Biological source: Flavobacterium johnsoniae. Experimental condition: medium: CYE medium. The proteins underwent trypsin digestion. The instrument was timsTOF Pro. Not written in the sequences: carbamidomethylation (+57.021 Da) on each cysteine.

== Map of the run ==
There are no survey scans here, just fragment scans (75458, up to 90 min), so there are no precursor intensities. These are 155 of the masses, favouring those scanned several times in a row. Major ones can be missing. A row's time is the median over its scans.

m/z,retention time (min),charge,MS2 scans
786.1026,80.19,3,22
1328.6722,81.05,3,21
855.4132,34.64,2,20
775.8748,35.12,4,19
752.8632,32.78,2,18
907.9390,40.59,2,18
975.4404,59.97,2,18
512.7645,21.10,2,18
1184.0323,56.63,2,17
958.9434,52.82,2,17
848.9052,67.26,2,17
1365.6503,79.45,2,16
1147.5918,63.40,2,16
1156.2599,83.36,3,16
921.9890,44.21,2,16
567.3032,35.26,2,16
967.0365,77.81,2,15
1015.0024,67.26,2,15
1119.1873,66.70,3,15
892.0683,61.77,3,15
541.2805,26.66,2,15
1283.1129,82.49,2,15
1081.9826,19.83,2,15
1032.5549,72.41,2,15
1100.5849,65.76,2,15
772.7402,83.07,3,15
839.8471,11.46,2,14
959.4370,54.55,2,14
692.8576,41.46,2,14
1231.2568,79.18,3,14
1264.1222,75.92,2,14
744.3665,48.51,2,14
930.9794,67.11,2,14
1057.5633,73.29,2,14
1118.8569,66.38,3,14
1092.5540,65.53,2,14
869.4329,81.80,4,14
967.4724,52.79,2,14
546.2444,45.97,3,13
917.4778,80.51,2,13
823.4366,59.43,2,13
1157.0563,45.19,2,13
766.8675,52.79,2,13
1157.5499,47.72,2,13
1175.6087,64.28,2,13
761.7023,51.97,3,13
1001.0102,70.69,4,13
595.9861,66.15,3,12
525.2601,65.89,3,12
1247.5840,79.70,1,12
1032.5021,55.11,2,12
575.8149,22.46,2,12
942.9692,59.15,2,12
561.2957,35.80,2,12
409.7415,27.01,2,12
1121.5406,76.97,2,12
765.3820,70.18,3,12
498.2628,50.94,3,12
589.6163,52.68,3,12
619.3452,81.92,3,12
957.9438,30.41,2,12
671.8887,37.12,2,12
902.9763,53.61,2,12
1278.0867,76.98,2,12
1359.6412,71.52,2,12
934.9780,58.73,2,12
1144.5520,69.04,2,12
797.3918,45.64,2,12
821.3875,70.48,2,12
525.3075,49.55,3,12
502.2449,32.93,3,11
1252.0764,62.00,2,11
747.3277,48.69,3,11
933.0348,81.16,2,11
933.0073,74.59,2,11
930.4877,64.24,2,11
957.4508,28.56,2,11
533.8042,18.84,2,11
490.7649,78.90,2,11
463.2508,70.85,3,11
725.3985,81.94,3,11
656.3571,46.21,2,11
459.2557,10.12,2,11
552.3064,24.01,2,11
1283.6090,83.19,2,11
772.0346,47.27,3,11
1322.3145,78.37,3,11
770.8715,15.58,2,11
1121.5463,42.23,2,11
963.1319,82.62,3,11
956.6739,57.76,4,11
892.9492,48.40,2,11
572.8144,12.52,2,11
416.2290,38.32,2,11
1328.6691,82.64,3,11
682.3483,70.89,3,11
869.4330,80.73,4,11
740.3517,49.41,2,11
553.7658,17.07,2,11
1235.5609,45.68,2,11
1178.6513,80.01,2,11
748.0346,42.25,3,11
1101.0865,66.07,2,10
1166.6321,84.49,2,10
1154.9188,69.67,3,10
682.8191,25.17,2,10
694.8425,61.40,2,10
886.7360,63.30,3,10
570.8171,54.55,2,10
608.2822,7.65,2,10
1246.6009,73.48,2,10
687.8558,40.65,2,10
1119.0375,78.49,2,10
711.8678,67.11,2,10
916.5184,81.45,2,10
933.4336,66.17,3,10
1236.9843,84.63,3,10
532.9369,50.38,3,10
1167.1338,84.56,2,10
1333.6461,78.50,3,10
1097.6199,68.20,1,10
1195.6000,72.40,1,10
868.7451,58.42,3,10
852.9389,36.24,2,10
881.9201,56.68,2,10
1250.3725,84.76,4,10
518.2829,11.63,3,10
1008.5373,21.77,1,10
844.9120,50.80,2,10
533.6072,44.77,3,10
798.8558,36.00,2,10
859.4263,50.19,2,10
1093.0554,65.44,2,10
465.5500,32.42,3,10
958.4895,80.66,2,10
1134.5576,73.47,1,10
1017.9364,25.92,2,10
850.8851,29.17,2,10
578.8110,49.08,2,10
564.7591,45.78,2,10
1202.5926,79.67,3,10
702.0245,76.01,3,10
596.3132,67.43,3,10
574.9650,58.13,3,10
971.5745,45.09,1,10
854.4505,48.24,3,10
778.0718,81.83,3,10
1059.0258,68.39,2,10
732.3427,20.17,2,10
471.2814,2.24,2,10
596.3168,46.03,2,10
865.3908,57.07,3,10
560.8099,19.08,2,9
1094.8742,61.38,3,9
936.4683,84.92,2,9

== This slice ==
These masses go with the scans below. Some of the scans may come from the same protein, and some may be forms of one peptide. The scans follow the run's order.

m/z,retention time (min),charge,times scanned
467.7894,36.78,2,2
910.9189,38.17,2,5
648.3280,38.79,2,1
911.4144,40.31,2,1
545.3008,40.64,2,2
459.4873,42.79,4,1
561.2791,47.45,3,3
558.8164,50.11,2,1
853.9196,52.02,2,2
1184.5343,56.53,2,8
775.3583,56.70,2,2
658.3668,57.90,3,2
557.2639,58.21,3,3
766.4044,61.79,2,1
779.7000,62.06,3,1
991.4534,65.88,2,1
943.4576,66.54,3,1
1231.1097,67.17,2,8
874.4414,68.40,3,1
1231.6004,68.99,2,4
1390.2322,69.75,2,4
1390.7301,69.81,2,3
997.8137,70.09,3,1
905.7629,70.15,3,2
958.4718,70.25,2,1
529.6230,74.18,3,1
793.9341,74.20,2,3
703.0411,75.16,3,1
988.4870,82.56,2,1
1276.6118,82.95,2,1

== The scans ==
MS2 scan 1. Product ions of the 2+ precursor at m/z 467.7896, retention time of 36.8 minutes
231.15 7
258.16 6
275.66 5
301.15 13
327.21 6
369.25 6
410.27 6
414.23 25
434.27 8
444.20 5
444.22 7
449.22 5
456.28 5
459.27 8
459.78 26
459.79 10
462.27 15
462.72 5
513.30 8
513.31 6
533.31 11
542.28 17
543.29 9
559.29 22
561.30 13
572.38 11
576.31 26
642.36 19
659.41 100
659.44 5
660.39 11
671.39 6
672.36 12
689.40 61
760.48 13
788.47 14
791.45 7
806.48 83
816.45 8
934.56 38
Leading candidate: KFSVNLVK (secure, 99%)
From: Large ribosomal subunit protein bL28 (rpmB, A5F9Z1)
Peak assignments:
231.15 7 unknown
258.16 6 b2-18
275.66 5 unknown
301.15 13 internal SVN
327.21 6 unknown
369.25 6 unknown
410.27 6 unknown
414.23 25 internal SVNL
434.27 8 a4
444.20 5 unknown
444.22 7 unknown
449.22 5 unknown
456.28 5 y4-17
459.27 8 p-17^2
459.78 26 unknown
459.79 10 unknown
462.27 15 b4
462.72 5 unknown
513.30 8 unknown
513.31 6 unknown
533.31 11 unknown
542.28 17 unknown
543.29 9 unknown
559.29 22 b5-17
561.30 13 unknown
572.38 11 y5
576.31 26 b5
642.36 19 unknown
659.41 100 y6
659.44 5 unknown
660.39 11 unknown
671.39 6 b6-18
672.36 12 b6-17
689.40 61 b6
760.48 13 a7
788.47 14 b7
791.45 7 unknown
806.48 83 y7
816.45 8 unknown
934.56 38 unknown

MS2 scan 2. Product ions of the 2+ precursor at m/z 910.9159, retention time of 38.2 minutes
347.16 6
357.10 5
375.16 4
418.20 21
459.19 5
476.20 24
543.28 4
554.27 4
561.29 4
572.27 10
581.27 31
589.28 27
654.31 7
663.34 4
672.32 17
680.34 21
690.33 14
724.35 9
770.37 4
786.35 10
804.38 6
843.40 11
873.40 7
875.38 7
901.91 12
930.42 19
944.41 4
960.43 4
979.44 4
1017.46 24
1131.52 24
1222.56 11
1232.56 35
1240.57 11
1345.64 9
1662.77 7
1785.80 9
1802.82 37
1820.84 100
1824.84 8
Leading candidate: GTSETLTNSSYVYDQR (secure, 99%)
From: SusC-like TonB-dependent receptor (Fjoh_2431, A5FH56)
Peak assignments:
347.16 6 a4
357.10 5 unknown
375.16 4 b4
418.20 21 y3
459.19 5 unknown
476.20 24 b5
543.28 4 unknown
554.27 4 unknown
561.29 4 a6
572.27 10 unknown
581.27 31 y4
589.28 27 b6
654.31 7 unknown
663.34 4 unknown
672.32 17 b7-18
680.34 21 y5
690.33 14 b7
724.35 9 unknown
770.37 4 unknown
786.35 10 b8-18
804.38 6 b8
843.40 11 y6
873.40 7 b9-18
875.38 7 unknown
901.91 12 p-18^2
930.42 19 y7
944.41 4 unknown
960.43 4 b10-18
979.44 4 unknown
1017.46 24 y8
1131.52 24 y9
1222.56 11 b12-18
1232.56 35 y10
1240.57 11 b12
1345.64 9 y11
1662.77 7 y14
1785.80 9 unknown
1802.82 37 unknown
1820.84 100 p
1824.84 8 unknown

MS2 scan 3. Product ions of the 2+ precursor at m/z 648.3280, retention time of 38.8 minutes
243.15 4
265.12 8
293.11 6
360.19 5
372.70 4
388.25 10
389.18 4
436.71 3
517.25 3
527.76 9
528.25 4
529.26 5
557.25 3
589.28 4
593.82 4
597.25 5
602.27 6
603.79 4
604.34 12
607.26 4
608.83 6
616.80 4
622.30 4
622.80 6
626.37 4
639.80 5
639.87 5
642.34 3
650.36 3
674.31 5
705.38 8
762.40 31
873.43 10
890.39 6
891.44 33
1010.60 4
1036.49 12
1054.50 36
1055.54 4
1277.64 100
Leading candidate: QIYEGTSEIQK (secure, 99%)
From: Cyclohex-1-ene-1-carbonyl-CoA dehydrogenase (SAMN05444388_103441, A0A1M5LF86)
Peak assignments:
243.15 4 unknown
265.12 8 unknown
293.11 6 unknown
360.19 5 unknown
372.70 4 y7-18^2
388.25 10 y3
389.18 4 unknown
436.71 3 unknown
517.25 3 unknown
527.76 9 y9^2
528.25 4 unknown
529.26 5 unknown
557.25 3 unknown
589.28 4 unknown
593.82 4 unknown
597.25 5 unknown
602.27 6 unknown
603.79 4 unknown
604.34 12 y5
607.26 4 unknown
608.83 6 unknown
616.80 4 unknown
622.30 4 unknown
622.80 6 unknown
626.37 4 unknown
639.80 5 unknown
639.87 5 unknown
642.34 3 unknown
650.36 3 unknown
674.31 5 b6-18
705.38 8 y6
762.40 31 y7
873.43 10 y8-18
890.39 6 b8-18
891.44 33 y8
1010.60 4 unknown
1036.49 12 y9-18
1054.50 36 y9
1055.54 4 unknown
1277.64 100 unknown

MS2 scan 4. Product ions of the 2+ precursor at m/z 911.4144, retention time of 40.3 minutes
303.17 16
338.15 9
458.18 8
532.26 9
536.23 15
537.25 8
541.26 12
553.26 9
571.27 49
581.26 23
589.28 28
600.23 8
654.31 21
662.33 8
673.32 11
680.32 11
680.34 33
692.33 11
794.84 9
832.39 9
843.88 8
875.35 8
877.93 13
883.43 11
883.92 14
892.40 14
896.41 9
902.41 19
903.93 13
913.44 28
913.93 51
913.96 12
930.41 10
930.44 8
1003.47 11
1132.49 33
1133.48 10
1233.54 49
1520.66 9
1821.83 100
Relative to scan 2, this peptide measures about 1.00 Da heavier. The peaks in common include scan 2's b6, y4, y5 and y7. Moved by the same mass: that scan's y9 to 1132.49, y10 to 1233.54.
Leading candidate: GTSETLTN(deam)SSYVYDQR (favoured, 80%)
From: SusC-like TonB-dependent receptor (Fjoh_2431, A5FH56), if the peptide is right
Peak assignments:
303.17 16 unknown
338.15 9 unknown
458.18 8 b5-18
532.26 9 unknown
536.23 15 unknown
537.25 8 unknown
541.26 12 unknown
553.26 9 unknown
571.27 49 b6-18
581.26 23 y4
589.28 28 b6
600.23 8 unknown
654.31 21 unknown
662.33 8 y5-18
673.32 11 unknown
680.32 11 unknown
680.34 33 y5
692.33 11 unknown
794.84 9 unknown
832.39 9 y14^2
843.88 8 unknown
875.35 8 b9-17
877.93 13 unknown
883.43 11 unknown
883.92 14 unknown
892.40 14 b9
896.41 9 unknown
902.41 19 p-18^2
903.93 13 unknown
913.44 28 unknown
913.93 51 unknown
913.96 12 unknown
930.41 10 unknown
930.44 8 y7
1003.47 11 unknown
1132.49 33 y9
1133.48 10 unknown
1233.54 49 y10
1520.66 9 unknown
1821.83 100 p

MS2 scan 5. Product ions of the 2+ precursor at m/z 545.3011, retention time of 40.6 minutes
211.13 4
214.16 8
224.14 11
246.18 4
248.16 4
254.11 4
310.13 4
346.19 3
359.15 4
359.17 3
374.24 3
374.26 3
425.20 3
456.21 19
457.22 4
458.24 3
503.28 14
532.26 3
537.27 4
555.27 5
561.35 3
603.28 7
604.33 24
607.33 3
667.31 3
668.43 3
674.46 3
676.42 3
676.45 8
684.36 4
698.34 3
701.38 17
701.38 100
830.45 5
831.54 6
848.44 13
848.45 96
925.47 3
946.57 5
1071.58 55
Leading candidate: QIFPTEQVK (secure, 99%)
From: Cyclohex-1-ene-1-carbonyl-CoA dehydrogenase (SAMN05444388_103441, A0A1M5LF86)
Peak assignments:
211.13 4 unknown
214.16 8 a2
224.14 11 b2-18
246.18 4 y2
248.16 4 unknown
254.11 4 unknown
310.13 4 unknown
346.19 3 unknown
359.15 4 internal TEQ
359.17 3 unknown
374.24 3 y3
374.26 3 unknown
425.20 3 unknown
456.21 19 internal PTEQ
457.22 4 unknown
458.24 3 unknown
503.28 14 y4
532.26 3 unknown
537.27 4 unknown
555.27 5 internal PTEQV
561.35 3 unknown
603.28 7 unknown
604.33 24 y5
607.33 3 unknown
667.31 3 unknown
668.43 3 unknown
674.46 3 unknown
676.42 3 unknown
676.45 8 unknown
684.36 4 y6-17
698.34 3 b6-18
701.38 17 unknown
701.38 100 y6
830.45 5 unknown
831.54 6 unknown
848.44 13 unknown
848.45 96 y7
925.47 3 b8-18
946.57 5 unknown
1071.58 55 unknown

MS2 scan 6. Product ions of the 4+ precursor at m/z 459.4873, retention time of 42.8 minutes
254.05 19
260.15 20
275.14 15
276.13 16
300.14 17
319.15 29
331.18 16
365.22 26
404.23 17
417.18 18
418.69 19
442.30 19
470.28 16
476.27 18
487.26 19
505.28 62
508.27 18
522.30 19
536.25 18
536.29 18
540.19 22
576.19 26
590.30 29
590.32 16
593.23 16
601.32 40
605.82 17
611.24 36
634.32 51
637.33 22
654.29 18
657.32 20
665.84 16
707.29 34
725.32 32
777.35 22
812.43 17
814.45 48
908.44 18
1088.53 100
Leading candidate: KAFGTEICNHQAIAFK (probable, 90%)
From: Cyclohex-1-ene-1-carbonyl-CoA dehydrogenase (SAMN05444388_103441, A0A1M5LF86)
Peak assignments:
254.05 19 unknown
260.15 20 unknown
275.14 15 unknown
276.13 16 unknown
300.14 17 unknown
319.15 29 unknown
331.18 16 unknown
365.22 26 y3
404.23 17 b4
417.18 18 unknown
418.69 19 unknown
442.30 19 unknown
470.28 16 unknown
476.27 18 unknown
487.26 19 b5-18
505.28 62 b5
508.27 18 unknown
522.30 19 unknown
536.25 18 y9-17^2
536.29 18 unknown
540.19 22 unknown
576.19 26 unknown
590.30 29 unknown
590.32 16 unknown
593.23 16 unknown
601.32 40 y10^2
605.82 17 unknown
611.24 36 unknown
634.32 51 b6
637.33 22 unknown
654.29 18 unknown
657.32 20 y11-17^2
665.84 16 y11^2
707.29 34 unknown
725.32 32 unknown
777.35 22 unknown
812.43 17 unknown
814.45 48 y7
908.44 18 unknown
1088.53 100 y9

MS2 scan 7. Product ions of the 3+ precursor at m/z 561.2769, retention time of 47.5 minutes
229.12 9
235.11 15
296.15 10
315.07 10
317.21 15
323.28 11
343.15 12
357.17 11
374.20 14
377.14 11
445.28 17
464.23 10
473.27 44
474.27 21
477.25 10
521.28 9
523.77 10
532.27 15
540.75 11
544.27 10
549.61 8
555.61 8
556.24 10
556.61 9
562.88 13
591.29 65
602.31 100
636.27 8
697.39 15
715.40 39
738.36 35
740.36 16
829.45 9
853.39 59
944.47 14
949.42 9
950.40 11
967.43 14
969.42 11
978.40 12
Leading candidate: KTSGVELNDFNCGLK (secure, 99%)
From: Glycosyltransferase (BKM63_01930, A0A1J7CQZ4)
Peak assignments:
229.12 9 internal VE
235.11 15 unknown
296.15 10 y5^2
315.07 10 unknown
317.21 15 y3
323.28 11 unknown
343.15 12 unknown
357.17 11 b4-17
374.20 14 b4
377.14 11 unknown
445.28 17 a5
464.23 10 b9-17^2
473.27 44 b5
474.27 21 unknown
477.25 10 y4
521.28 9 unknown
523.77 10 unknown
532.27 15 unknown
540.75 11 y9^2
544.27 10 unknown
549.61 8 unknown
555.61 8 p-17^3
556.24 10 unknown
556.61 9 unknown
562.88 13 unknown
591.29 65 y5
602.31 100 b6
636.27 8 unknown
697.39 15 b7-18
715.40 39 b7
738.36 35 y6
740.36 16 unknown
829.45 9 b8
853.39 59 y7
944.47 14 b9
949.42 9 y8-18
950.40 11 y8-17
967.43 14 y8
969.42 11 unknown
978.40 12 unknown

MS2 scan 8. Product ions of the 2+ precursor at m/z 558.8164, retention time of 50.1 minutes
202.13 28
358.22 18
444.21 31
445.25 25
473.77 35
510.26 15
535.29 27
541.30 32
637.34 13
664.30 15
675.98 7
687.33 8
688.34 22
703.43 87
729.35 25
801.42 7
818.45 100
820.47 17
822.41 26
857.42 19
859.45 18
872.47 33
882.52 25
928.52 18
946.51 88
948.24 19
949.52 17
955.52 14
Leading candidate: GLGADLSDKIK (secure, 99%)
From: SusC-like TonB-dependent receptor (Fjoh_2431, A5FH56)
Peak assignments:
202.13 28 unknown
358.22 18 unknown
444.21 31 unknown
445.25 25 y8^2
473.77 35 y9^2
510.26 15 unknown
535.29 27 unknown
541.30 32 unknown
637.34 13 unknown
664.30 15 unknown
675.98 7 unknown
687.33 8 unknown
688.34 22 unknown
703.43 87 y6
729.35 25 b8
801.42 7 y7-17
818.45 100 y7
820.47 17 unknown
822.41 26 unknown
857.42 19 b9
859.45 18 unknown
872.47 33 y8-17
882.52 25 unknown
928.52 18 y9-18
946.51 88 y9
948.24 19 unknown
949.52 17 unknown
955.52 14 unknown

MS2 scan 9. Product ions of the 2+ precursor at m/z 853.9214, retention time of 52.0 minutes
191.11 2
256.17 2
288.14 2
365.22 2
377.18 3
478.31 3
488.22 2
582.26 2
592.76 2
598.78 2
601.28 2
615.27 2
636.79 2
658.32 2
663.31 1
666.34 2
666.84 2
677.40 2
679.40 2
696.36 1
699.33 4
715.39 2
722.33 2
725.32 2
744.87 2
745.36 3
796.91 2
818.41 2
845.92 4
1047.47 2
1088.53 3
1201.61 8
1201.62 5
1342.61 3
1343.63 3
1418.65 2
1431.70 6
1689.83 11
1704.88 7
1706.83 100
Leading candidate: AFGTEICNHQAIAFK (secure, 99%)
From: Cyclohex-1-ene-1-carbonyl-CoA dehydrogenase (SAMN05444388_103441, A0A1M5LF86)
Peak assignments:
191.11 2 unknown
256.17 2 unknown
288.14 2 unknown
365.22 2 y3
377.18 3 b4
478.31 3 y4
488.22 2 b5-18
582.26 2 unknown
592.76 2 unknown
598.78 2 unknown
601.28 2 unknown
615.27 2 b11^2
636.79 2 unknown
658.32 2 unknown
663.31 1 b12-17^2
666.34 2 unknown
666.84 2 unknown
677.40 2 y6
679.40 2 unknown
696.36 1 unknown
699.33 4 unknown
715.39 2 unknown
722.33 2 unknown
725.32 2 unknown
744.87 2 y13^2
745.36 3 unknown
796.91 2 unknown
818.41 2 y14^2
845.92 4 unknown
1047.47 2 unknown
1088.53 3 y9
1201.61 8 y10
1201.62 5 unknown
1342.61 3 b12
1343.63 3 unknown
1418.65 2 unknown
1431.70 6 y12
1689.83 11 unknown
1704.88 7 unknown
1706.83 100 p

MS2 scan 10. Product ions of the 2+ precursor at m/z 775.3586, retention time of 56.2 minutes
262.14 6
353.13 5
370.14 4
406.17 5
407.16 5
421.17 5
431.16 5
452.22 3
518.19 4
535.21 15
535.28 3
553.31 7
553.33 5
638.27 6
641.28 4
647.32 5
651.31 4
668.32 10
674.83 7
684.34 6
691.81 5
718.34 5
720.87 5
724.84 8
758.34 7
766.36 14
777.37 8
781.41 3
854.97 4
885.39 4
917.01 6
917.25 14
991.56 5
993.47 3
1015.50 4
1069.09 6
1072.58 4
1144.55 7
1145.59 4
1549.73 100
Leading candidate: NSGFEFSIDYKDK (secure, 99%)
From: SusC-like TonB-dependent receptor (Fjoh_2431, A5FH56)
Peak assignments:
262.14 6 y2
353.13 5 unknown
370.14 4 unknown
406.17 5 b4
407.16 5 unknown
421.17 5 internal SGFE
431.16 5 unknown
452.22 3 unknown
518.19 4 b5-17
535.21 15 b5
535.28 3 y4-18
553.31 7 y4
553.33 5 unknown
638.27 6 unknown
641.28 4 unknown
647.32 5 unknown
651.31 4 y5-17
668.32 10 y5
674.83 7 y11^2
684.34 6 unknown
691.81 5 unknown
718.34 5 y12^2
720.87 5 unknown
724.84 8 unknown
758.34 7 unknown
766.36 14 p-18^2
777.37 8 unknown
781.41 3 y6
854.97 4 unknown
885.39 4 unknown
917.01 6 unknown
917.25 14 unknown
991.56 5 unknown
993.47 3 unknown
1015.50 4 y8
1069.09 6 unknown
1072.58 4 unknown
1144.55 7 y9
1145.59 4 unknown
1549.73 100 unknown

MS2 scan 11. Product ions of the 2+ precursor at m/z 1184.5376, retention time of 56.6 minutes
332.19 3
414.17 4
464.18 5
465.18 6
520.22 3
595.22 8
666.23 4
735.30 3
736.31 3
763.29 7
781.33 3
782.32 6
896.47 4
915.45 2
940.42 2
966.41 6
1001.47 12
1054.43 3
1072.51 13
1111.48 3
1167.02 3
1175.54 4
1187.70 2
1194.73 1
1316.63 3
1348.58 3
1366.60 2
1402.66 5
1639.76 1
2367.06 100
Leading candidate: no confident match
Several fragments fit a peptide of similar m/z: ADYNMSVGQSELASGQAYYNAK (2+), giving 332.19 (y3), 464.18 (b4), 1001.47 (y9), 1072.51 (y10), 1366.60 (b13)

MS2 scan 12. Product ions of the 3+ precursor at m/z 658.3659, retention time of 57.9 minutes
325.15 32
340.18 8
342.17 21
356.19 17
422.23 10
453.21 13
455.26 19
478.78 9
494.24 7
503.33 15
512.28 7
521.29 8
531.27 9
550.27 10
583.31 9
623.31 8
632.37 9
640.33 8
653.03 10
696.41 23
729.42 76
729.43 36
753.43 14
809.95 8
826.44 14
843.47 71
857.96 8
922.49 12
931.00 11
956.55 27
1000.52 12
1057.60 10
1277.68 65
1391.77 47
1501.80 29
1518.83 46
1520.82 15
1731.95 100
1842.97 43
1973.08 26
Leading candidate: IQNVQLGYTLNPEISKR (secure, 99%)
From: SusC-like TonB-dependent receptor (Fjoh_2431, A5FH56)
Peak assignments:
325.15 32 unknown
340.18 8 unknown
342.17 21 unknown
356.19 17 b3
422.23 10 y7^2
453.21 13 unknown
455.26 19 b4
478.78 9 y8^2
494.24 7 unknown
503.33 15 y4
512.28 7 unknown
521.29 8 unknown
531.27 9 unknown
550.27 10 unknown
583.31 9 b5
623.31 8 unknown
632.37 9 y5
640.33 8 unknown
653.03 10 unknown
696.41 23 b6
729.42 76 unknown
729.43 36 y6
753.43 14 b7
809.95 8 unknown
826.44 14 y7-17
843.47 71 y7
857.96 8 y15-17^2
922.49 12 unknown
931.00 11 unknown
956.55 27 y8
1000.52 12 b9-17
1057.60 10 y9
1277.68 65 y11
1391.77 47 unknown
1501.80 29 y13-17
1518.83 46 y13
1520.82 15 unknown
1731.95 100 y15
1842.97 43 y16-17
1973.08 26 p

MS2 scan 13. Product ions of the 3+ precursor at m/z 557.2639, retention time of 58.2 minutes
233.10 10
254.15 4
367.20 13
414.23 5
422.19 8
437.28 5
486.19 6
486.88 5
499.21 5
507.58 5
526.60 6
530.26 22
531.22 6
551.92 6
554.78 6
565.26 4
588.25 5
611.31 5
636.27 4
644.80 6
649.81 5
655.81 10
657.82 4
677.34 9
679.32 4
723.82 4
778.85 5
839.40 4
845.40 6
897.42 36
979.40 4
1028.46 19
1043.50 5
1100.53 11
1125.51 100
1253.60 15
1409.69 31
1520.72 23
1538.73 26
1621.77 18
Leading candidate: MEVGKPMGYFYGYK (secure, 99%)
From: SusC-like TonB-dependent receptor (Fjoh_2431, A5FH56)
Peak assignments:
233.10 10 a2
254.15 4 unknown
367.20 13 y3
414.23 5 unknown
422.19 8 unknown
437.28 5 unknown
486.19 6 unknown
486.88 5 unknown
499.21 5 internal MGYF
507.58 5 unknown
526.60 6 unknown
530.26 22 y4
531.22 6 internal GYFY
551.92 6 unknown
554.78 6 unknown
565.26 4 unknown
588.25 5 unknown
611.31 5 unknown
636.27 4 unknown
644.80 6 unknown
649.81 5 unknown
655.81 10 y11^2
657.82 4 unknown
677.34 9 y5
679.32 4 unknown
723.82 4 unknown
778.85 5 unknown
839.40 4 unknown
845.40 6 unknown
897.42 36 y7
979.40 4 unknown
1028.46 19 y8
1043.50 5 unknown
1100.53 11 unknown
1125.51 100 y9
1253.60 15 y10
1409.69 31 y12
1520.72 23 y13-18
1538.73 26 y13
1621.77 18 unknown

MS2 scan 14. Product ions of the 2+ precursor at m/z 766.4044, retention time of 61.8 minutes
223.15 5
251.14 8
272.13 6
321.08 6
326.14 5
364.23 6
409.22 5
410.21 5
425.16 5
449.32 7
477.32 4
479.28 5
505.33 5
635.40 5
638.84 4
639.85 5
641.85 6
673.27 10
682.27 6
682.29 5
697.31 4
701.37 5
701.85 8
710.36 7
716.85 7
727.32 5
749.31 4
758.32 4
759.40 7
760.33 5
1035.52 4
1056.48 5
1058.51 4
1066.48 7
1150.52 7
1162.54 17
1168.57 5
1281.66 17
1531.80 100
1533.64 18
Leading candidate: LHLLNADQFAAYR (probable, 90%)
From: SusC-like TonB-dependent receptor (Fjoh_4194, A5FC74)
Peak assignments:
223.15 5 a2
251.14 8 unknown
272.13 6 unknown
321.08 6 unknown
326.14 5 unknown
364.23 6 b3
409.22 5 y3
410.21 5 unknown
425.16 5 unknown
449.32 7 a4
477.32 4 b4
479.28 5 unknown
505.33 5 unknown
635.40 5 unknown
638.84 4 unknown
639.85 5 unknown
641.85 6 unknown
673.27 10 unknown
682.27 6 unknown
682.29 5 unknown
697.31 4 unknown
701.37 5 unknown
701.85 8 unknown
710.36 7 unknown
716.85 7 unknown
727.32 5 unknown
749.31 4 unknown
758.32 4 unknown
759.40 7 unknown
760.33 5 unknown
1035.52 4 b9-17
1056.48 5 unknown
1058.51 4 unknown
1066.48 7 unknown
1150.52 7 unknown
1162.54 17 unknown
1168.57 5 y10
1281.66 17 y11
1531.80 100 p
1533.64 18 unknown

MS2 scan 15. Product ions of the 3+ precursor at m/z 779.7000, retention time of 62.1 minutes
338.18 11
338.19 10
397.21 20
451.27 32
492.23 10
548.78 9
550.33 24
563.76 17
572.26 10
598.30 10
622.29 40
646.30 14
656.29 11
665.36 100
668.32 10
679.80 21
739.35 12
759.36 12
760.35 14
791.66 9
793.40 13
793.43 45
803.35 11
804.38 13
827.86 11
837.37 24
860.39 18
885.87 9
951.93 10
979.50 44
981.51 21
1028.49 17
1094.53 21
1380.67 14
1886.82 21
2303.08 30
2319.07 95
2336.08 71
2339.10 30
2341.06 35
Leading candidate: SFTTHTQGPANTDWQDVIYR (secure, 99%)
From: SusC-like TonB-dependent receptor (Fjoh_4194, A5FC74)
Peak assignments:
338.18 11 y2
338.19 10 unknown
397.21 20 y6^2
451.27 32 y3
492.23 10 unknown
548.78 9 unknown
550.33 24 y4
563.76 17 unknown
572.26 10 unknown
598.30 10 y9^2
622.29 40 b12^2
646.30 14 y10-18^2
656.29 11 unknown
665.36 100 y5
668.32 10 unknown
679.80 21 b13^2
739.35 12 y12^2
759.36 12 y13-17^2
760.35 14 unknown
791.66 9 unknown
793.40 13 unknown
793.43 45 y6
803.35 11 unknown
804.38 13 unknown
827.86 11 b15-18^2
837.37 24 unknown
860.39 18 b8
885.87 9 b16-17^2
951.93 10 unknown
979.50 44 y7
981.51 21 unknown
1028.49 17 b10
1094.53 21 y8
1380.67 14 y11
1886.82 21 b17
2303.08 30 unknown
2319.07 95 unknown
2336.08 71 unknown
2339.10 30 unknown
2341.06 35 unknown

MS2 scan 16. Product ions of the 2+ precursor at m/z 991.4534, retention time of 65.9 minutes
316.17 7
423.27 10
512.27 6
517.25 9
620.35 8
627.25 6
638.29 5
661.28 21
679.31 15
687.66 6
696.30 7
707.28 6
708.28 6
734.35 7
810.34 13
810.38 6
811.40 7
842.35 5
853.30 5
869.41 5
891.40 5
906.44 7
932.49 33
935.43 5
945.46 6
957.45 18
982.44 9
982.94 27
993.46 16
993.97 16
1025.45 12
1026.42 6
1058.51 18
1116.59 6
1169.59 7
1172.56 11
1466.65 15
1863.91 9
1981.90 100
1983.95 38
Leading candidate: SLNSNYMNTFNDASLYK (probable, 90%)
From: SusC/RagA family protein (BKM63_16160, A0A1J7C403)
Peak assignments:
316.17 7 unknown
423.27 10 y3
512.27 6 unknown
517.25 9 unknown
620.35 8 unknown
627.25 6 unknown
638.29 5 unknown
661.28 21 unknown
679.31 15 b6
687.66 6 unknown
696.30 7 unknown
707.28 6 unknown
708.28 6 unknown
734.35 7 unknown
810.34 13 b7
810.38 6 unknown
811.40 7 unknown
842.35 5 unknown
853.30 5 unknown
869.41 5 unknown
891.40 5 y15^2
906.44 7 unknown
932.49 33 unknown
935.43 5 unknown
945.46 6 unknown
957.45 18 y8
982.44 9 p-18^2
982.94 27 p-17^2
993.46 16 unknown
993.97 16 unknown
1025.45 12 b9
1026.42 6 unknown
1058.51 18 y9
1116.59 6 unknown
1169.59 7 unknown
1172.56 11 y10
1466.65 15 y12
1863.91 9 unknown
1981.90 100 p
1983.95 38 unknown

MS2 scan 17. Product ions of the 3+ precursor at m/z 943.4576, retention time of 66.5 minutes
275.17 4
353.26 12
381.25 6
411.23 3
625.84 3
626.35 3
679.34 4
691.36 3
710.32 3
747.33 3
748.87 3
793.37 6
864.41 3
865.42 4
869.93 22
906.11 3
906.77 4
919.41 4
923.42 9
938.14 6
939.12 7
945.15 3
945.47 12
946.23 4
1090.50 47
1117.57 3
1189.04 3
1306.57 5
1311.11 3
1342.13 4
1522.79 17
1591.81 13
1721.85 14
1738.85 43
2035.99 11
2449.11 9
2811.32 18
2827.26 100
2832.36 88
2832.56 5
Leading candidate: LPGLASGQIHGAFCLSEPEAGSDATSQK (probable, 90%)
From: Cyclohex-1-ene-1-carbonyl-CoA dehydrogenase (SAMN05444388_103441, A0A1M5LF86)
Peak assignments:
275.17 4 y2
353.26 12 a4
381.25 6 b4
411.23 3 unknown
625.84 3 unknown
626.35 3 unknown
679.34 4 unknown
691.36 3 unknown
710.32 3 y14^2
747.33 3 unknown
748.87 3 unknown
793.37 6 y8
864.41 3 y9
865.42 4 unknown
869.93 22 b17^2
906.11 3 unknown
906.77 4 unknown
919.41 4 y18-17^2
923.42 9 unknown
938.14 6 unknown
939.12 7 unknown
945.15 3 unknown
945.47 12 unknown
946.23 4 unknown
1090.50 47 y11
1117.57 3 unknown
1189.04 3 y23^2
1306.57 5 y13
1311.11 3 unknown
1342.13 4 unknown
1522.79 17 b15
1591.81 13 b16-18
1721.85 14 b17-17
1738.85 43 b17
2035.99 11 b20
2449.11 9 b25-18
2811.32 18 unknown
2827.26 100 unknown
2832.36 88 unknown
2832.56 5 unknown

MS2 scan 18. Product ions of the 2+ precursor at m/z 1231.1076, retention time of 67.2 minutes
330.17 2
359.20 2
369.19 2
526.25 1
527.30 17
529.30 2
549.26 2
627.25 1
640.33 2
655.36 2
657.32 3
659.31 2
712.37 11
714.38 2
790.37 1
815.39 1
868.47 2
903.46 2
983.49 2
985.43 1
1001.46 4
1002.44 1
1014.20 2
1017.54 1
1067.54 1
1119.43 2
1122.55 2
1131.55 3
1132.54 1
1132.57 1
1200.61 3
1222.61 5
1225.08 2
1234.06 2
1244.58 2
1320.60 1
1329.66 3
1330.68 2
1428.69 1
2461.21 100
Leading candidate: VTEVNNGTGFIEGGAFGVGQPAPSR (probable, 90%)
From: SusC-like TonB-dependent receptor (Fjoh_2431, A5FH56)
Peak assignments:
330.17 2 b3
359.20 2 y3
369.19 2 unknown
526.25 1 b5-17
527.30 17 y5
529.30 2 unknown
549.26 2 unknown
627.25 1 unknown
640.33 2 unknown
655.36 2 y6
657.32 3 b6
659.31 2 unknown
712.37 11 y7
714.38 2 unknown
790.37 1 unknown
815.39 1 b8
868.47 2 y9
903.46 2 unknown
983.49 2 unknown
985.43 1 unknown
1001.46 4 b10-18
1002.44 1 b10-17
1014.20 2 unknown
1017.54 1 unknown
1067.54 1 unknown
1119.43 2 unknown
1122.55 2 y23-17^2
1131.55 3 unknown
1132.54 1 unknown
1132.57 1 b11
1200.61 3 y13
1222.61 5 p-17^2
1225.08 2 unknown
1234.06 2 unknown
1244.58 2 b12-17
1320.60 1 unknown
1329.66 3 y14
1330.68 2 unknown
1428.69 1 b15-18
2461.21 100 p

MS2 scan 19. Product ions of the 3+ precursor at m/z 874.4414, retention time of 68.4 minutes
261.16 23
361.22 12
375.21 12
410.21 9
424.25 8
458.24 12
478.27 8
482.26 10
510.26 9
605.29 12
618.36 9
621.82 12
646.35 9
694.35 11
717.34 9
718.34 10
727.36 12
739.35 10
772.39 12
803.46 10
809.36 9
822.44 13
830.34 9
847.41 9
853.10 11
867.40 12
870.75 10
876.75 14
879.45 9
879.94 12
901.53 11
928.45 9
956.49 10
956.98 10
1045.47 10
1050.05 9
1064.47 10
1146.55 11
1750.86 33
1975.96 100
Leading candidate: LFASQVAM(ox)DTAVEAVQIHGGNGYVK (uncertain, 60%)
From: Cyclohex-1-ene-1-carbonyl-CoA dehydrogenase (SAMN05444388_103441, A0A1M5LF86), if the peptide is right
Peak assignments:
261.16 23 b2
361.22 12 unknown
375.21 12 unknown
410.21 9 unknown
424.25 8 unknown
458.24 12 unknown
478.27 8 unknown
482.26 10 unknown
510.26 9 unknown
605.29 12 unknown
618.36 9 unknown
621.82 12 y12^2
646.35 9 b6
694.35 11 y7
717.34 9 unknown
718.34 10 unknown
727.36 12 unknown
739.35 10 unknown
772.39 12 unknown
803.46 10 unknown
809.36 9 unknown
822.44 13 unknown
830.34 9 unknown
847.41 9 b8-17
853.10 11 p-64^3
867.40 12 unknown
870.75 10 unknown
876.75 14 unknown
879.45 9 y17^2
879.94 12 unknown
901.53 11 unknown
928.45 9 unknown
956.49 10 unknown
956.98 10 unknown
1045.47 10 unknown
1050.05 9 unknown
1064.47 10 unknown
1146.55 11 unknown
1750.86 33 unknown
1975.96 100 y19

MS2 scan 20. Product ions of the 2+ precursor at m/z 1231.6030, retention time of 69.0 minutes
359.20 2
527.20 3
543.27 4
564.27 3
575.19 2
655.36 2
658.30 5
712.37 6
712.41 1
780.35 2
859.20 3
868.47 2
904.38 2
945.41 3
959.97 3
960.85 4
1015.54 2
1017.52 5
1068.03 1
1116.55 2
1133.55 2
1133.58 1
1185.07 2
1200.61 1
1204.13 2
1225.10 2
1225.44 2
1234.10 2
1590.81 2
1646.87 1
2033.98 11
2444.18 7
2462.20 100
Against scan 18, this peptide measures about 0.99 Da heavier. The peaks in common include scan 18's y3, y6, y7, y9 and y13. Moved by the same mass: scan 18's b6 to 658.30, b11 to 1133.55.
Leading candidate: VTEVNN(deam)GTGFIEGGAFGVGQPAPSR (probable, 85%)
From: SusC-like TonB-dependent receptor (Fjoh_2431, A5FH56)
Peak assignments:
359.20 2 y3
527.20 3 unknown
543.27 4 b5
564.27 3 unknown
575.19 2 unknown
655.36 2 y6
658.30 5 b6
712.37 6 y7
712.41 1 unknown
780.35 2 unknown
859.20 3 unknown
868.47 2 y9
904.38 2 unknown
945.41 3 unknown
959.97 3 unknown
960.85 4 unknown
1015.54 2 y10
1017.52 5 unknown
1068.03 1 unknown
1116.55 2 unknown
1133.55 2 b11
1133.58 1 unknown
1185.07 2 unknown
1200.61 1 y13
1204.13 2 unknown
1225.10 2 unknown
1225.44 2 unknown
1234.10 2 unknown
1590.81 2 unknown
1646.87 1 unknown
2033.98 11 y21
2444.18 7 unknown
2462.20 100 p

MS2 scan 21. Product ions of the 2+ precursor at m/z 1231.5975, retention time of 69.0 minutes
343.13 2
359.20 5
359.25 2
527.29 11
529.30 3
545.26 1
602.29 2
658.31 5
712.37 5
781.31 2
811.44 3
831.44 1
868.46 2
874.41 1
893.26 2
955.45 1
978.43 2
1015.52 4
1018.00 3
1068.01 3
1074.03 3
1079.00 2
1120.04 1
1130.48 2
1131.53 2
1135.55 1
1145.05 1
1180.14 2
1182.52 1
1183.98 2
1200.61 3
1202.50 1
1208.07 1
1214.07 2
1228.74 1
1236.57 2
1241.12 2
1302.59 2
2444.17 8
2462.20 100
Same precursor as scan 20 and at about the same time. Recurring here: that scan's b6, y3, y7, y9 and y13.
Leading candidate: VTEVNN(deam)GTGFIEGGAFGVGQPAPSR (favoured, 75%) or VTEVN(deam)NGTGFIEGGAFGVGQPAPSR (outside chance, 10%)
From: SusC-like TonB-dependent receptor (Fjoh_2431, A5FH56)
Peak assignments, assuming the first:
343.13 2 unknown
359.20 5 y3
359.25 2 unknown
527.29 11 y5
529.30 3 unknown
545.26 1 unknown
602.29 2 unknown
658.31 5 b6
712.37 5 y7
781.31 2 unknown
811.44 3 y8
831.44 1 unknown
868.46 2 y9
874.41 1 unknown
893.26 2 unknown
955.45 1 unknown
978.43 2 unknown
1015.52 4 y10
1018.00 3 unknown
1068.01 3 unknown
1074.03 3 unknown
1079.00 2 unknown
1120.04 1 unknown
1130.48 2 unknown
1131.53 2 y23^2
1135.55 1 unknown
1145.05 1 unknown
1180.14 2 unknown
1182.52 1 unknown
1183.98 2 unknown
1200.61 3 y13
1202.50 1 unknown
1208.07 1 unknown
1214.07 2 unknown
1228.74 1 unknown
1236.57 2 unknown
1241.12 2 unknown
1302.59 2 b13-17
2444.17 8 unknown
2462.20 100 unknown

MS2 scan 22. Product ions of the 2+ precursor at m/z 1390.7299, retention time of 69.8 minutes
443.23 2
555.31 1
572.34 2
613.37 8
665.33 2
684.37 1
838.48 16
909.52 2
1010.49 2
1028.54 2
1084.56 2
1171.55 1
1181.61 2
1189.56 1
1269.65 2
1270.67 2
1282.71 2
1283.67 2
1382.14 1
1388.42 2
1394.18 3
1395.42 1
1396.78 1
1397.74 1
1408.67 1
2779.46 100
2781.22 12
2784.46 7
Leading candidate: IEQALQ(deam)GTVSGVNVTTQSGAPGAPLDIR (favoured, 65%) or IEQALQGTVSGVN(deam)VTTQSGAPGAPLDIR (outside chance, 15%)
From: SusC-like TonB-dependent receptor (Fjoh_2431, A5FH56), if the peptide is right
Peak assignments, assuming the first:
443.23 2 unknown
555.31 1 b5
572.34 2 unknown
613.37 8 y5
665.33 2 unknown
684.37 1 b6
838.48 16 y8
909.52 2 y9
1010.49 2 unknown
1028.54 2 b10
1084.56 2 unknown
1171.55 1 unknown
1181.61 2 y12
1189.56 1 unknown
1269.65 2 y26^2
1270.67 2 unknown
1282.71 2 unknown
1283.67 2 unknown
1382.14 1 unknown
1388.42 2 unknown
1394.18 3 unknown
1395.42 1 unknown
1396.78 1 unknown
1397.74 1 b14
1408.67 1 unknown
2779.46 100 unknown
2781.22 12 unknown
2784.46 7 unknown

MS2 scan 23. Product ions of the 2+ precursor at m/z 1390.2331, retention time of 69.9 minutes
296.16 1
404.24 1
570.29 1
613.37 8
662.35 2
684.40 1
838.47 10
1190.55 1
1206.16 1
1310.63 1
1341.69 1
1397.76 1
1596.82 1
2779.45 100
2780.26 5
Leading candidate: IEQALQGTVSGVNVTTQSGAPGAPLDIR (uncertain, 60%)
From: SusC-like TonB-dependent receptor (Fjoh_2431, A5FH56), if the peptide is right
Peak assignments:
296.16 1 unknown
404.24 1 unknown
570.29 1 unknown
613.37 8 y5
662.35 2 unknown
684.40 1 y6
838.47 10 y8
1190.55 1 unknown
1206.16 1 unknown
1310.63 1 unknown
1341.69 1 unknown
1397.76 1 unknown
1596.82 1 y16
2779.45 100 p
2780.26 5 unknown

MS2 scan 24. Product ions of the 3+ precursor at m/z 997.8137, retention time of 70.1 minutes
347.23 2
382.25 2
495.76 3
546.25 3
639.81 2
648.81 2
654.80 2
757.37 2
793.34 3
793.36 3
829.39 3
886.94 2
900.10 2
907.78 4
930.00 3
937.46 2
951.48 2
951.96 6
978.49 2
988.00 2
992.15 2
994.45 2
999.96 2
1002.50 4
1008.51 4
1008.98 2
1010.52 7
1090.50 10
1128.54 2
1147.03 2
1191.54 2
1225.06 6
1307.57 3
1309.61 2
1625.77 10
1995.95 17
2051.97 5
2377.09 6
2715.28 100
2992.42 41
Relative to scan 17, the neutral mass is about 163.07 Da heavier. Recurring here: that scan's y8 and y11. Shifted by that mass, divided by the ion's charge: scan 17's b17^2 to 951.48 (b18^2 here).
Leading candidate: YLPGLASGQIHGAFCLSEPEAGSDATSQK (probable, 90%)
From: Cyclohex-1-ene-1-carbonyl-CoA dehydrogenase (SAMN05444388_103441, A0A1M5LF86)
Peak assignments:
347.23 2 unknown
382.25 2 unknown
495.76 3 unknown
546.25 3 unknown
639.81 2 unknown
648.81 2 unknown
654.80 2 unknown
757.37 2 unknown
793.34 3 unknown
793.36 3 y8
829.39 3 unknown
886.94 2 b17^2
900.10 2 unknown
907.78 4 unknown
930.00 3 unknown
937.46 2 unknown
951.48 2 b18^2
951.96 6 unknown
978.49 2 unknown
988.00 2 unknown
992.15 2 p-17^3
994.45 2 unknown
999.96 2 unknown
1002.50 4 unknown
1008.51 4 unknown
1008.98 2 unknown
1010.52 7 unknown
1090.50 10 y11
1128.54 2 b22^2
1147.03 2 unknown
1191.54 2 unknown
1225.06 6 unknown
1307.57 3 unknown
1309.61 2 y26^2
1625.77 10 unknown
1995.95 17 unknown
2051.97 5 unknown
2377.09 6 y23
2715.28 100 y27
2992.42 41 unknown

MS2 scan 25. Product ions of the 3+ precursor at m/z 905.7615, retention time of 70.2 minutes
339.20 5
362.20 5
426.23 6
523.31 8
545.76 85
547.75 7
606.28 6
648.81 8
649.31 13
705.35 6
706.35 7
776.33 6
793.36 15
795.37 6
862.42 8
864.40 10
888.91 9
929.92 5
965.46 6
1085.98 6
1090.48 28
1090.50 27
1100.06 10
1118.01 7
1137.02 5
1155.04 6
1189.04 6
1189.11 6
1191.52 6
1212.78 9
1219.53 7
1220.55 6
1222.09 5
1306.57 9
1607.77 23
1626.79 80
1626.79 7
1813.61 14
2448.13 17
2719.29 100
Against scan 17, this peptide measures about 113.09 Da lighter. Shared peaks include scan 17's y8, y9, y11, y13 and y23^2.
Leading candidate: PGLASGQIHGAFCLSEPEAGSDATSQK (probable, 90%)
From: Cyclohex-1-ene-1-carbonyl-CoA dehydrogenase (SAMN05444388_103441, A0A1M5LF86)
Peak assignments:
339.20 5 b4
362.20 5 y3
426.23 6 b5
523.31 8 unknown
545.76 85 y11^2
547.75 7 unknown
606.28 6 unknown
648.81 8 b13^2
649.31 13 y6
705.35 6 b14^2
706.35 7 unknown
776.33 6 y8-17
793.36 15 y8
795.37 6 unknown
862.42 8 unknown
864.40 10 y9
888.91 9 unknown
929.92 5 unknown
965.46 6 unknown
1085.98 6 unknown
1090.48 28 unknown
1090.50 27 y11
1100.06 10 unknown
1118.01 7 b23-18^2
1137.02 5 y22-17^2
1155.04 6 unknown
1189.04 6 y23^2
1189.11 6 unknown
1191.52 6 unknown
1212.78 9 unknown
1219.53 7 y12
1220.55 6 unknown
1222.09 5 unknown
1306.57 9 y13
1607.77 23 b16-18
1626.79 80 unknown
1626.79 7 unknown
1813.61 14 unknown
2448.13 17 y24
2719.29 100 unknown

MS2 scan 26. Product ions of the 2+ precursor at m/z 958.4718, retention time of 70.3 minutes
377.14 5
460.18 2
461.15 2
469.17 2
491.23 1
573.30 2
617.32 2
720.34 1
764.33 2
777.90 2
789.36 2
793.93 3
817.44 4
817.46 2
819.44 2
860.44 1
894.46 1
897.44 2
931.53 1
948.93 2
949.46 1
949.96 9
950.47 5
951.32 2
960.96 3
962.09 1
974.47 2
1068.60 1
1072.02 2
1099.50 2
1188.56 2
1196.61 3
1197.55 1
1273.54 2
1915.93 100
Leading candidate: DFNLTEEHLMIQQAAR (probable, 90%)
From: Cyclohex-1-ene-1-carbonyl-CoA dehydrogenase (SAMN05444388_103441, A0A1M5LF86)
Peak assignments:
377.14 5 b3
460.18 2 unknown
461.15 2 unknown
469.17 2 unknown
491.23 1 unknown
573.30 2 unknown
617.32 2 unknown
720.34 1 unknown
764.33 2 unknown
777.90 2 unknown
789.36 2 unknown
793.93 3 unknown
817.44 4 y7
817.46 2 unknown
819.44 2 unknown
860.44 1 unknown
894.46 1 unknown
897.44 2 unknown
931.53 1 unknown
948.93 2 unknown
949.46 1 p-18^2
949.96 9 p-17^2
950.47 5 unknown
951.32 2 unknown
960.96 3 unknown
962.09 1 unknown
974.47 2 unknown
1068.60 1 unknown
1072.02 2 unknown
1099.50 2 b9
1188.56 2 unknown
1196.61 3 y10
1197.55 1 unknown
1273.54 2 unknown
1915.93 100 unknown

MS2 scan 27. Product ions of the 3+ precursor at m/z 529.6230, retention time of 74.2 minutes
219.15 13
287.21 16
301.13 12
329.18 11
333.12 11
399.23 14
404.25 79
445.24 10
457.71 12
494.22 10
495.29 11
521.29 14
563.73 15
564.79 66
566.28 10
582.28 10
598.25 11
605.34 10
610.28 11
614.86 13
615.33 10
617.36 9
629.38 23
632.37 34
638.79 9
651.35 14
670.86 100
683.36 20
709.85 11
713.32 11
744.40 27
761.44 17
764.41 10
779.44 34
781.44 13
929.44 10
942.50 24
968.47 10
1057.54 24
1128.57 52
Leading candidate: VFIVADYFIDTRK (secure, 99%)
From: SusC-like TonB-dependent receptor (Fjoh_2431, A5FH56)
Peak assignments:
219.15 13 a2
287.21 16 unknown
301.13 12 unknown
329.18 11 unknown
333.12 11 unknown
399.23 14 unknown
404.25 79 y3
445.24 10 unknown
457.71 12 unknown
494.22 10 unknown
495.29 11 unknown
521.29 14 unknown
563.73 15 unknown
564.79 66 y9^2
566.28 10 unknown
582.28 10 unknown
598.25 11 unknown
605.34 10 unknown
610.28 11 unknown
614.86 13 unknown
615.33 10 unknown
617.36 9 unknown
629.38 23 unknown
632.37 34 y5
638.79 9 unknown
651.35 14 unknown
670.86 100 y11^2
683.36 20 unknown
709.85 11 unknown
713.32 11 unknown
744.40 27 y12^2
761.44 17 y6-18
764.41 10 unknown
779.44 34 y6
781.44 13 unknown
929.44 10 unknown
942.50 24 y7
968.47 10 unknown
1057.54 24 y8
1128.57 52 y9

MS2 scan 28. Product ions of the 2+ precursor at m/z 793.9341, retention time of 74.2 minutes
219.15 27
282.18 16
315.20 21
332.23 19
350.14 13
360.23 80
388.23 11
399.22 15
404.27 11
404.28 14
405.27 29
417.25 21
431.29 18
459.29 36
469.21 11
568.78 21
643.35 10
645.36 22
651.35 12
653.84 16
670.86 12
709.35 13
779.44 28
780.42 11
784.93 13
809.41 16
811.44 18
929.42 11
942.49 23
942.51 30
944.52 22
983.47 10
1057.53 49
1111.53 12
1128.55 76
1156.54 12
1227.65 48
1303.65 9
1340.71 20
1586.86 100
Same neutral mass as scan 27, in a different charge state and at about the same time. Recurring here: that scan's y6, y7, y8, y9 and y11^2.
Leading candidate: VFIVADYFIDTRK (secure, 99%)
From: SusC-like TonB-dependent receptor (Fjoh_2431, A5FH56)
Peak assignments:
219.15 27 a2
282.18 16 unknown
315.20 21 unknown
332.23 19 a3
350.14 13 internal ADY
360.23 80 b3
388.23 11 unknown
399.22 15 unknown
404.27 11 y3
404.28 14 unknown
405.27 29 unknown
417.25 21 unknown
431.29 18 unknown
459.29 36 b4
469.21 11 unknown
568.78 21 unknown
643.35 10 unknown
645.36 22 b6
651.35 12 unknown
653.84 16 unknown
670.86 12 y11^2
709.35 13 unknown
779.44 28 y6
780.42 11 unknown
784.93 13 p-18^2
809.41 16 unknown
811.44 18 unknown
929.42 11 unknown
942.49 23 unknown
942.51 30 y7
944.52 22 unknown
983.47 10 unknown
1057.53 49 y8
1111.53 12 y9-17
1128.55 76 y9
1156.54 12 unknown
1227.65 48 y10
1303.65 9 unknown
1340.71 20 y11
1586.86 100 p

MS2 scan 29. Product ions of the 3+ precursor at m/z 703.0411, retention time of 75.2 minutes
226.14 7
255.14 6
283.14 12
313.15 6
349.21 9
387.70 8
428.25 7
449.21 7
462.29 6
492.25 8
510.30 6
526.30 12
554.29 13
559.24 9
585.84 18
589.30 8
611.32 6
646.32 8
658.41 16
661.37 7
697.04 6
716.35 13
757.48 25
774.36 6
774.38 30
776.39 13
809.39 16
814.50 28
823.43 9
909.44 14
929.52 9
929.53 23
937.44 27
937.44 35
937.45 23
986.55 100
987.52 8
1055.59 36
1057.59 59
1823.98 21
Leading candidate: LVNTGTMGYLDPSGKALEIK (uncertain, 55%) or LVNTGTMGYLDPSGKALELK (outside chance, 5%)
From: SusC/RagA family protein (BKM63_16160, A0A1J7C403), if the peptide is right
Peak assignments, assuming the first:
226.14 7 unknown
255.14 6 unknown
283.14 12 unknown
313.15 6 unknown
349.21 9 unknown
387.70 8 unknown
428.25 7 b4
449.21 7 unknown
462.29 6 unknown
492.25 8 unknown
510.30 6 unknown
526.30 12 unknown
554.29 13 unknown
559.24 9 unknown
585.84 18 y11^2
589.30 8 unknown
611.32 6 unknown
646.32 8 unknown
658.41 16 unknown
661.37 7 unknown
697.04 6 p-18^3
716.35 13 unknown
757.48 25 unknown
774.36 6 unknown
774.38 30 b8
776.39 13 unknown
809.39 16 unknown
814.50 28 unknown
823.43 9 unknown
909.44 14 unknown
929.52 9 unknown
929.53 23 unknown
937.44 27 unknown
937.44 35 unknown
937.45 23 b9
986.55 100 unknown
987.52 8 unknown
1055.59 36 unknown
1057.59 59 y10
1823.98 21 unknown

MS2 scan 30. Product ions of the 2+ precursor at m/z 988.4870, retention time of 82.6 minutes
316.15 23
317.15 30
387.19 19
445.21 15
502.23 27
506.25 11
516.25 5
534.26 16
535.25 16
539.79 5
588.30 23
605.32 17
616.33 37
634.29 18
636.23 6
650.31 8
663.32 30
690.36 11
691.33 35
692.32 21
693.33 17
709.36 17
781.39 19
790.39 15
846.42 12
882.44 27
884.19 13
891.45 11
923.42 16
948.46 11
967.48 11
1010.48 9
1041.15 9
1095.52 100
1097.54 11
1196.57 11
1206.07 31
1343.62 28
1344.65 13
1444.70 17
Leading candidate: SLDFAVFTFASVGNDMVR (secure, 99%)
From: SusC-like TonB-dependent receptor (Fjoh_2431, A5FH56)
Peak assignments:
316.15 23 b3
317.15 30 unknown
387.19 19 unknown
445.21 15 b4-18
502.23 27 y4-18
506.25 11 unknown
516.25 5 b5-18
534.26 16 b5
535.25 16 unknown
539.79 5 unknown
588.30 23 unknown
605.32 17 unknown
616.33 37 unknown
634.29 18 y5
636.23 6 unknown
650.31 8 unknown
663.32 30 y12-18^2
690.36 11 unknown
691.33 35 y6
692.32 21 unknown
693.33 17 unknown
709.36 17 unknown
781.39 19 unknown
790.39 15 y7
846.42 12 unknown
882.44 27 unknown
884.19 13 unknown
891.45 11 unknown
923.42 16 unknown
948.46 11 y9
967.48 11 unknown
1010.48 9 b9-18
1041.15 9 unknown
1095.52 100 y10
1097.54 11 unknown
1196.57 11 y11
1206.07 31 unknown
1343.62 28 y12
1344.65 13 unknown
1444.70 17 unknown

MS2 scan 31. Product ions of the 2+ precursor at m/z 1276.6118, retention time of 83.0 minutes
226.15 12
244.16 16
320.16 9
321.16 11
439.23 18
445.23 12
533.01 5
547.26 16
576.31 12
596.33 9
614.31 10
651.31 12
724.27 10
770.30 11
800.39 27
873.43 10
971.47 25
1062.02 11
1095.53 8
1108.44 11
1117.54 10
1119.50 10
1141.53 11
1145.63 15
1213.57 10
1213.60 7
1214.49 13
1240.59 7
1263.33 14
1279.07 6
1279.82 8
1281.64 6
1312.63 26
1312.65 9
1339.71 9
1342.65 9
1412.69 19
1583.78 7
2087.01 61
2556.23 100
Leading candidate: VGYFPSFTAGWVVSDESFFGQPK (probable, 90%)
From: SusC-like TonB-dependent receptor (Fjoh_2431, A5FH56)
Peak assignments:
226.15 12 unknown
244.16 16 y2
320.16 9 b3
321.16 11 unknown
439.23 18 unknown
445.23 12 unknown
533.01 5 unknown
547.26 16 unknown
576.31 12 y5
596.33 9 unknown
614.31 10 unknown
651.31 12 b6
724.27 10 unknown
770.30 11 unknown
800.39 27 unknown
873.43 10 unknown
971.47 25 unknown
1062.02 11 unknown
1095.53 8 unknown
1108.44 11 unknown
1117.54 10 unknown
1119.50 10 unknown
1141.53 11 y10
1145.63 15 unknown
1213.57 10 b11
1213.60 7 unknown
1214.49 13 unknown
1240.59 7 y11
1263.33 14 unknown
1279.07 6 unknown
1279.82 8 unknown
1281.64 6 unknown
1312.63 26 b12
1312.65 9 unknown
1339.71 9 unknown
1342.65 9 unknown
1412.69 19 unknown
1583.78 7 unknown
2087.01 61 unknown
2556.23 100 unknown

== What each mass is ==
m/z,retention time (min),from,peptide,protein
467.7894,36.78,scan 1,KFSVNLVK,rpmB
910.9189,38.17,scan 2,GTSETLTNSSYVYDQR,SusC-like TonB-dependent receptor (A5FH56)
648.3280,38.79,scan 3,QIYEGTSEIQK,Cyclohex-1-ene-1-carbonyl-CoA dehydrogenase (A0A1M5LF86)
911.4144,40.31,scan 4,GTSETLTN(deam)SSYVYDQR (uncertain),"SusC-like TonB-dependent receptor (A5FH56), if the peptide is right"
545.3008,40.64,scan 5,QIFPTEQVK,Cyclohex-1-ene-1-carbonyl-CoA dehydrogenase (A0A1M5LF86)
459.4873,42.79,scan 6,KAFGTEICNHQAIAFK,Cyclohex-1-ene-1-carbonyl-CoA dehydrogenase (A0A1M5LF86)
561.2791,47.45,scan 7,KTSGVELNDFNCGLK,Glycosyltransferase (A0A1J7CQZ4)
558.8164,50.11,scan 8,GLGADLSDKIK,SusC-like TonB-dependent receptor (A5FH56)
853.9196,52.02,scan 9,AFGTEICNHQAIAFK,Cyclohex-1-ene-1-carbonyl-CoA dehydrogenase (A0A1M5LF86)
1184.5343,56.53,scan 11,unassigned,-
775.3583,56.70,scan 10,NSGFEFSIDYKDK,SusC-like TonB-dependent receptor (A5FH56)
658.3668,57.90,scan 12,IQNVQLGYTLNPEISKR,SusC-like TonB-dependent receptor (A5FH56)
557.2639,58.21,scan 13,MEVGKPMGYFYGYK,SusC-like TonB-dependent receptor (A5FH56)
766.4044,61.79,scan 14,LHLLNADQFAAYR,SusC-like TonB-dependent receptor (A5FC74)
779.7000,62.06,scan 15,SFTTHTQGPANTDWQDVIYR,SusC-like TonB-dependent receptor (A5FC74)
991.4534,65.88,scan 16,SLNSNYMNTFNDASLYK,SusC/RagA family protein (A0A1J7C403)
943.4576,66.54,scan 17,LPGLASGQIHGAFCLSEPEAGSDATSQK,Cyclohex-1-ene-1-carbonyl-CoA dehydrogenase (A0A1M5LF86)
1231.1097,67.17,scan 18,VTEVNNGTGFIEGGAFGVGQPAPSR,SusC-like TonB-dependent receptor (A5FH56)
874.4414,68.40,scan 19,LFASQVAM(ox)DTAVEAVQIHGGNGYVK (uncertain),"Cyclohex-1-ene-1-carbonyl-CoA dehydrogenase (A0A1M5LF86), if the peptide is right"
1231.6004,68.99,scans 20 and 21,VTEVNN(deam)GTGFIEGGAFGVGQPAPSR,SusC-like TonB-dependent receptor (A5FH56)
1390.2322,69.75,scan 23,IEQALQGTVSGVNVTTQSGAPGAPLDIR (uncertain),"SusC-like TonB-dependent receptor (A5FH56), if the peptide is right"
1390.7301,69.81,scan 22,IEQALQ(deam)GTVSGVNVTTQSGAPGAPLDIR (uncertain),"SusC-like TonB-dependent receptor (A5FH56), if the peptide is right"
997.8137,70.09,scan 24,YLPGLASGQIHGAFCLSEPEAGSDATSQK,Cyclohex-1-ene-1-carbonyl-CoA dehydrogenase (A0A1M5LF86)
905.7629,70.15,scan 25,PGLASGQIHGAFCLSEPEAGSDATSQK,Cyclohex-1-ene-1-carbonyl-CoA dehydrogenase (A0A1M5LF86)
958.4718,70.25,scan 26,DFNLTEEHLMIQQAAR,Cyclohex-1-ene-1-carbonyl-CoA dehydrogenase (A0A1M5LF86)
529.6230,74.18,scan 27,VFIVADYFIDTRK,SusC-like TonB-dependent receptor (A5FH56)
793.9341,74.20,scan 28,VFIVADYFIDTRK,SusC-like TonB-dependent receptor (A5FH56)
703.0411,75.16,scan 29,LVNTGTMGYLDPSGKALEIK (uncertain),"SusC/RagA family protein (A0A1J7C403), if the peptide is right"
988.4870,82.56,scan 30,SLDFAVFTFASVGNDMVR,SusC-like TonB-dependent receptor (A5FH56)
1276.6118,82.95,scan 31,VGYFPSFTAGWVVSDESFFGQPK,SusC-like TonB-dependent receptor (A5FH56)

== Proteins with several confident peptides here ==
- Scans 2, 8, 10, 12, 13, 18, 20, 21, 27, 28, 30 and 31: 9 peptides of SusC-like TonB-dependent receptor (Fjoh_2431, A5FH56). These scans cover residues 337-347, 538-553, 589-611, 686-698, 730-742, 762-800, 867-884 and 938-954 of its 1011 residues. Scans 4, 22 and 23 may belong here too.
- Scans 3, 5, 6, 9, 17, 24, 25 and 26: 8 peptides of Cyclohex-1-ene-1-carbonyl-CoA dehydrogenase (SAMN05444388_103441, A0A1M5LF86). These scans cover residues 2-17, 35-43, 110-138, 269-284 and 360-370 of its 380 residues. Scan 19 may belong here too.
- Scans 14 and 15: 2 peptides of SusC-like TonB-dependent receptor (Fjoh_4194, A5FC74). These scans cover residues 257-269 and 271-290 of its 1000 residues.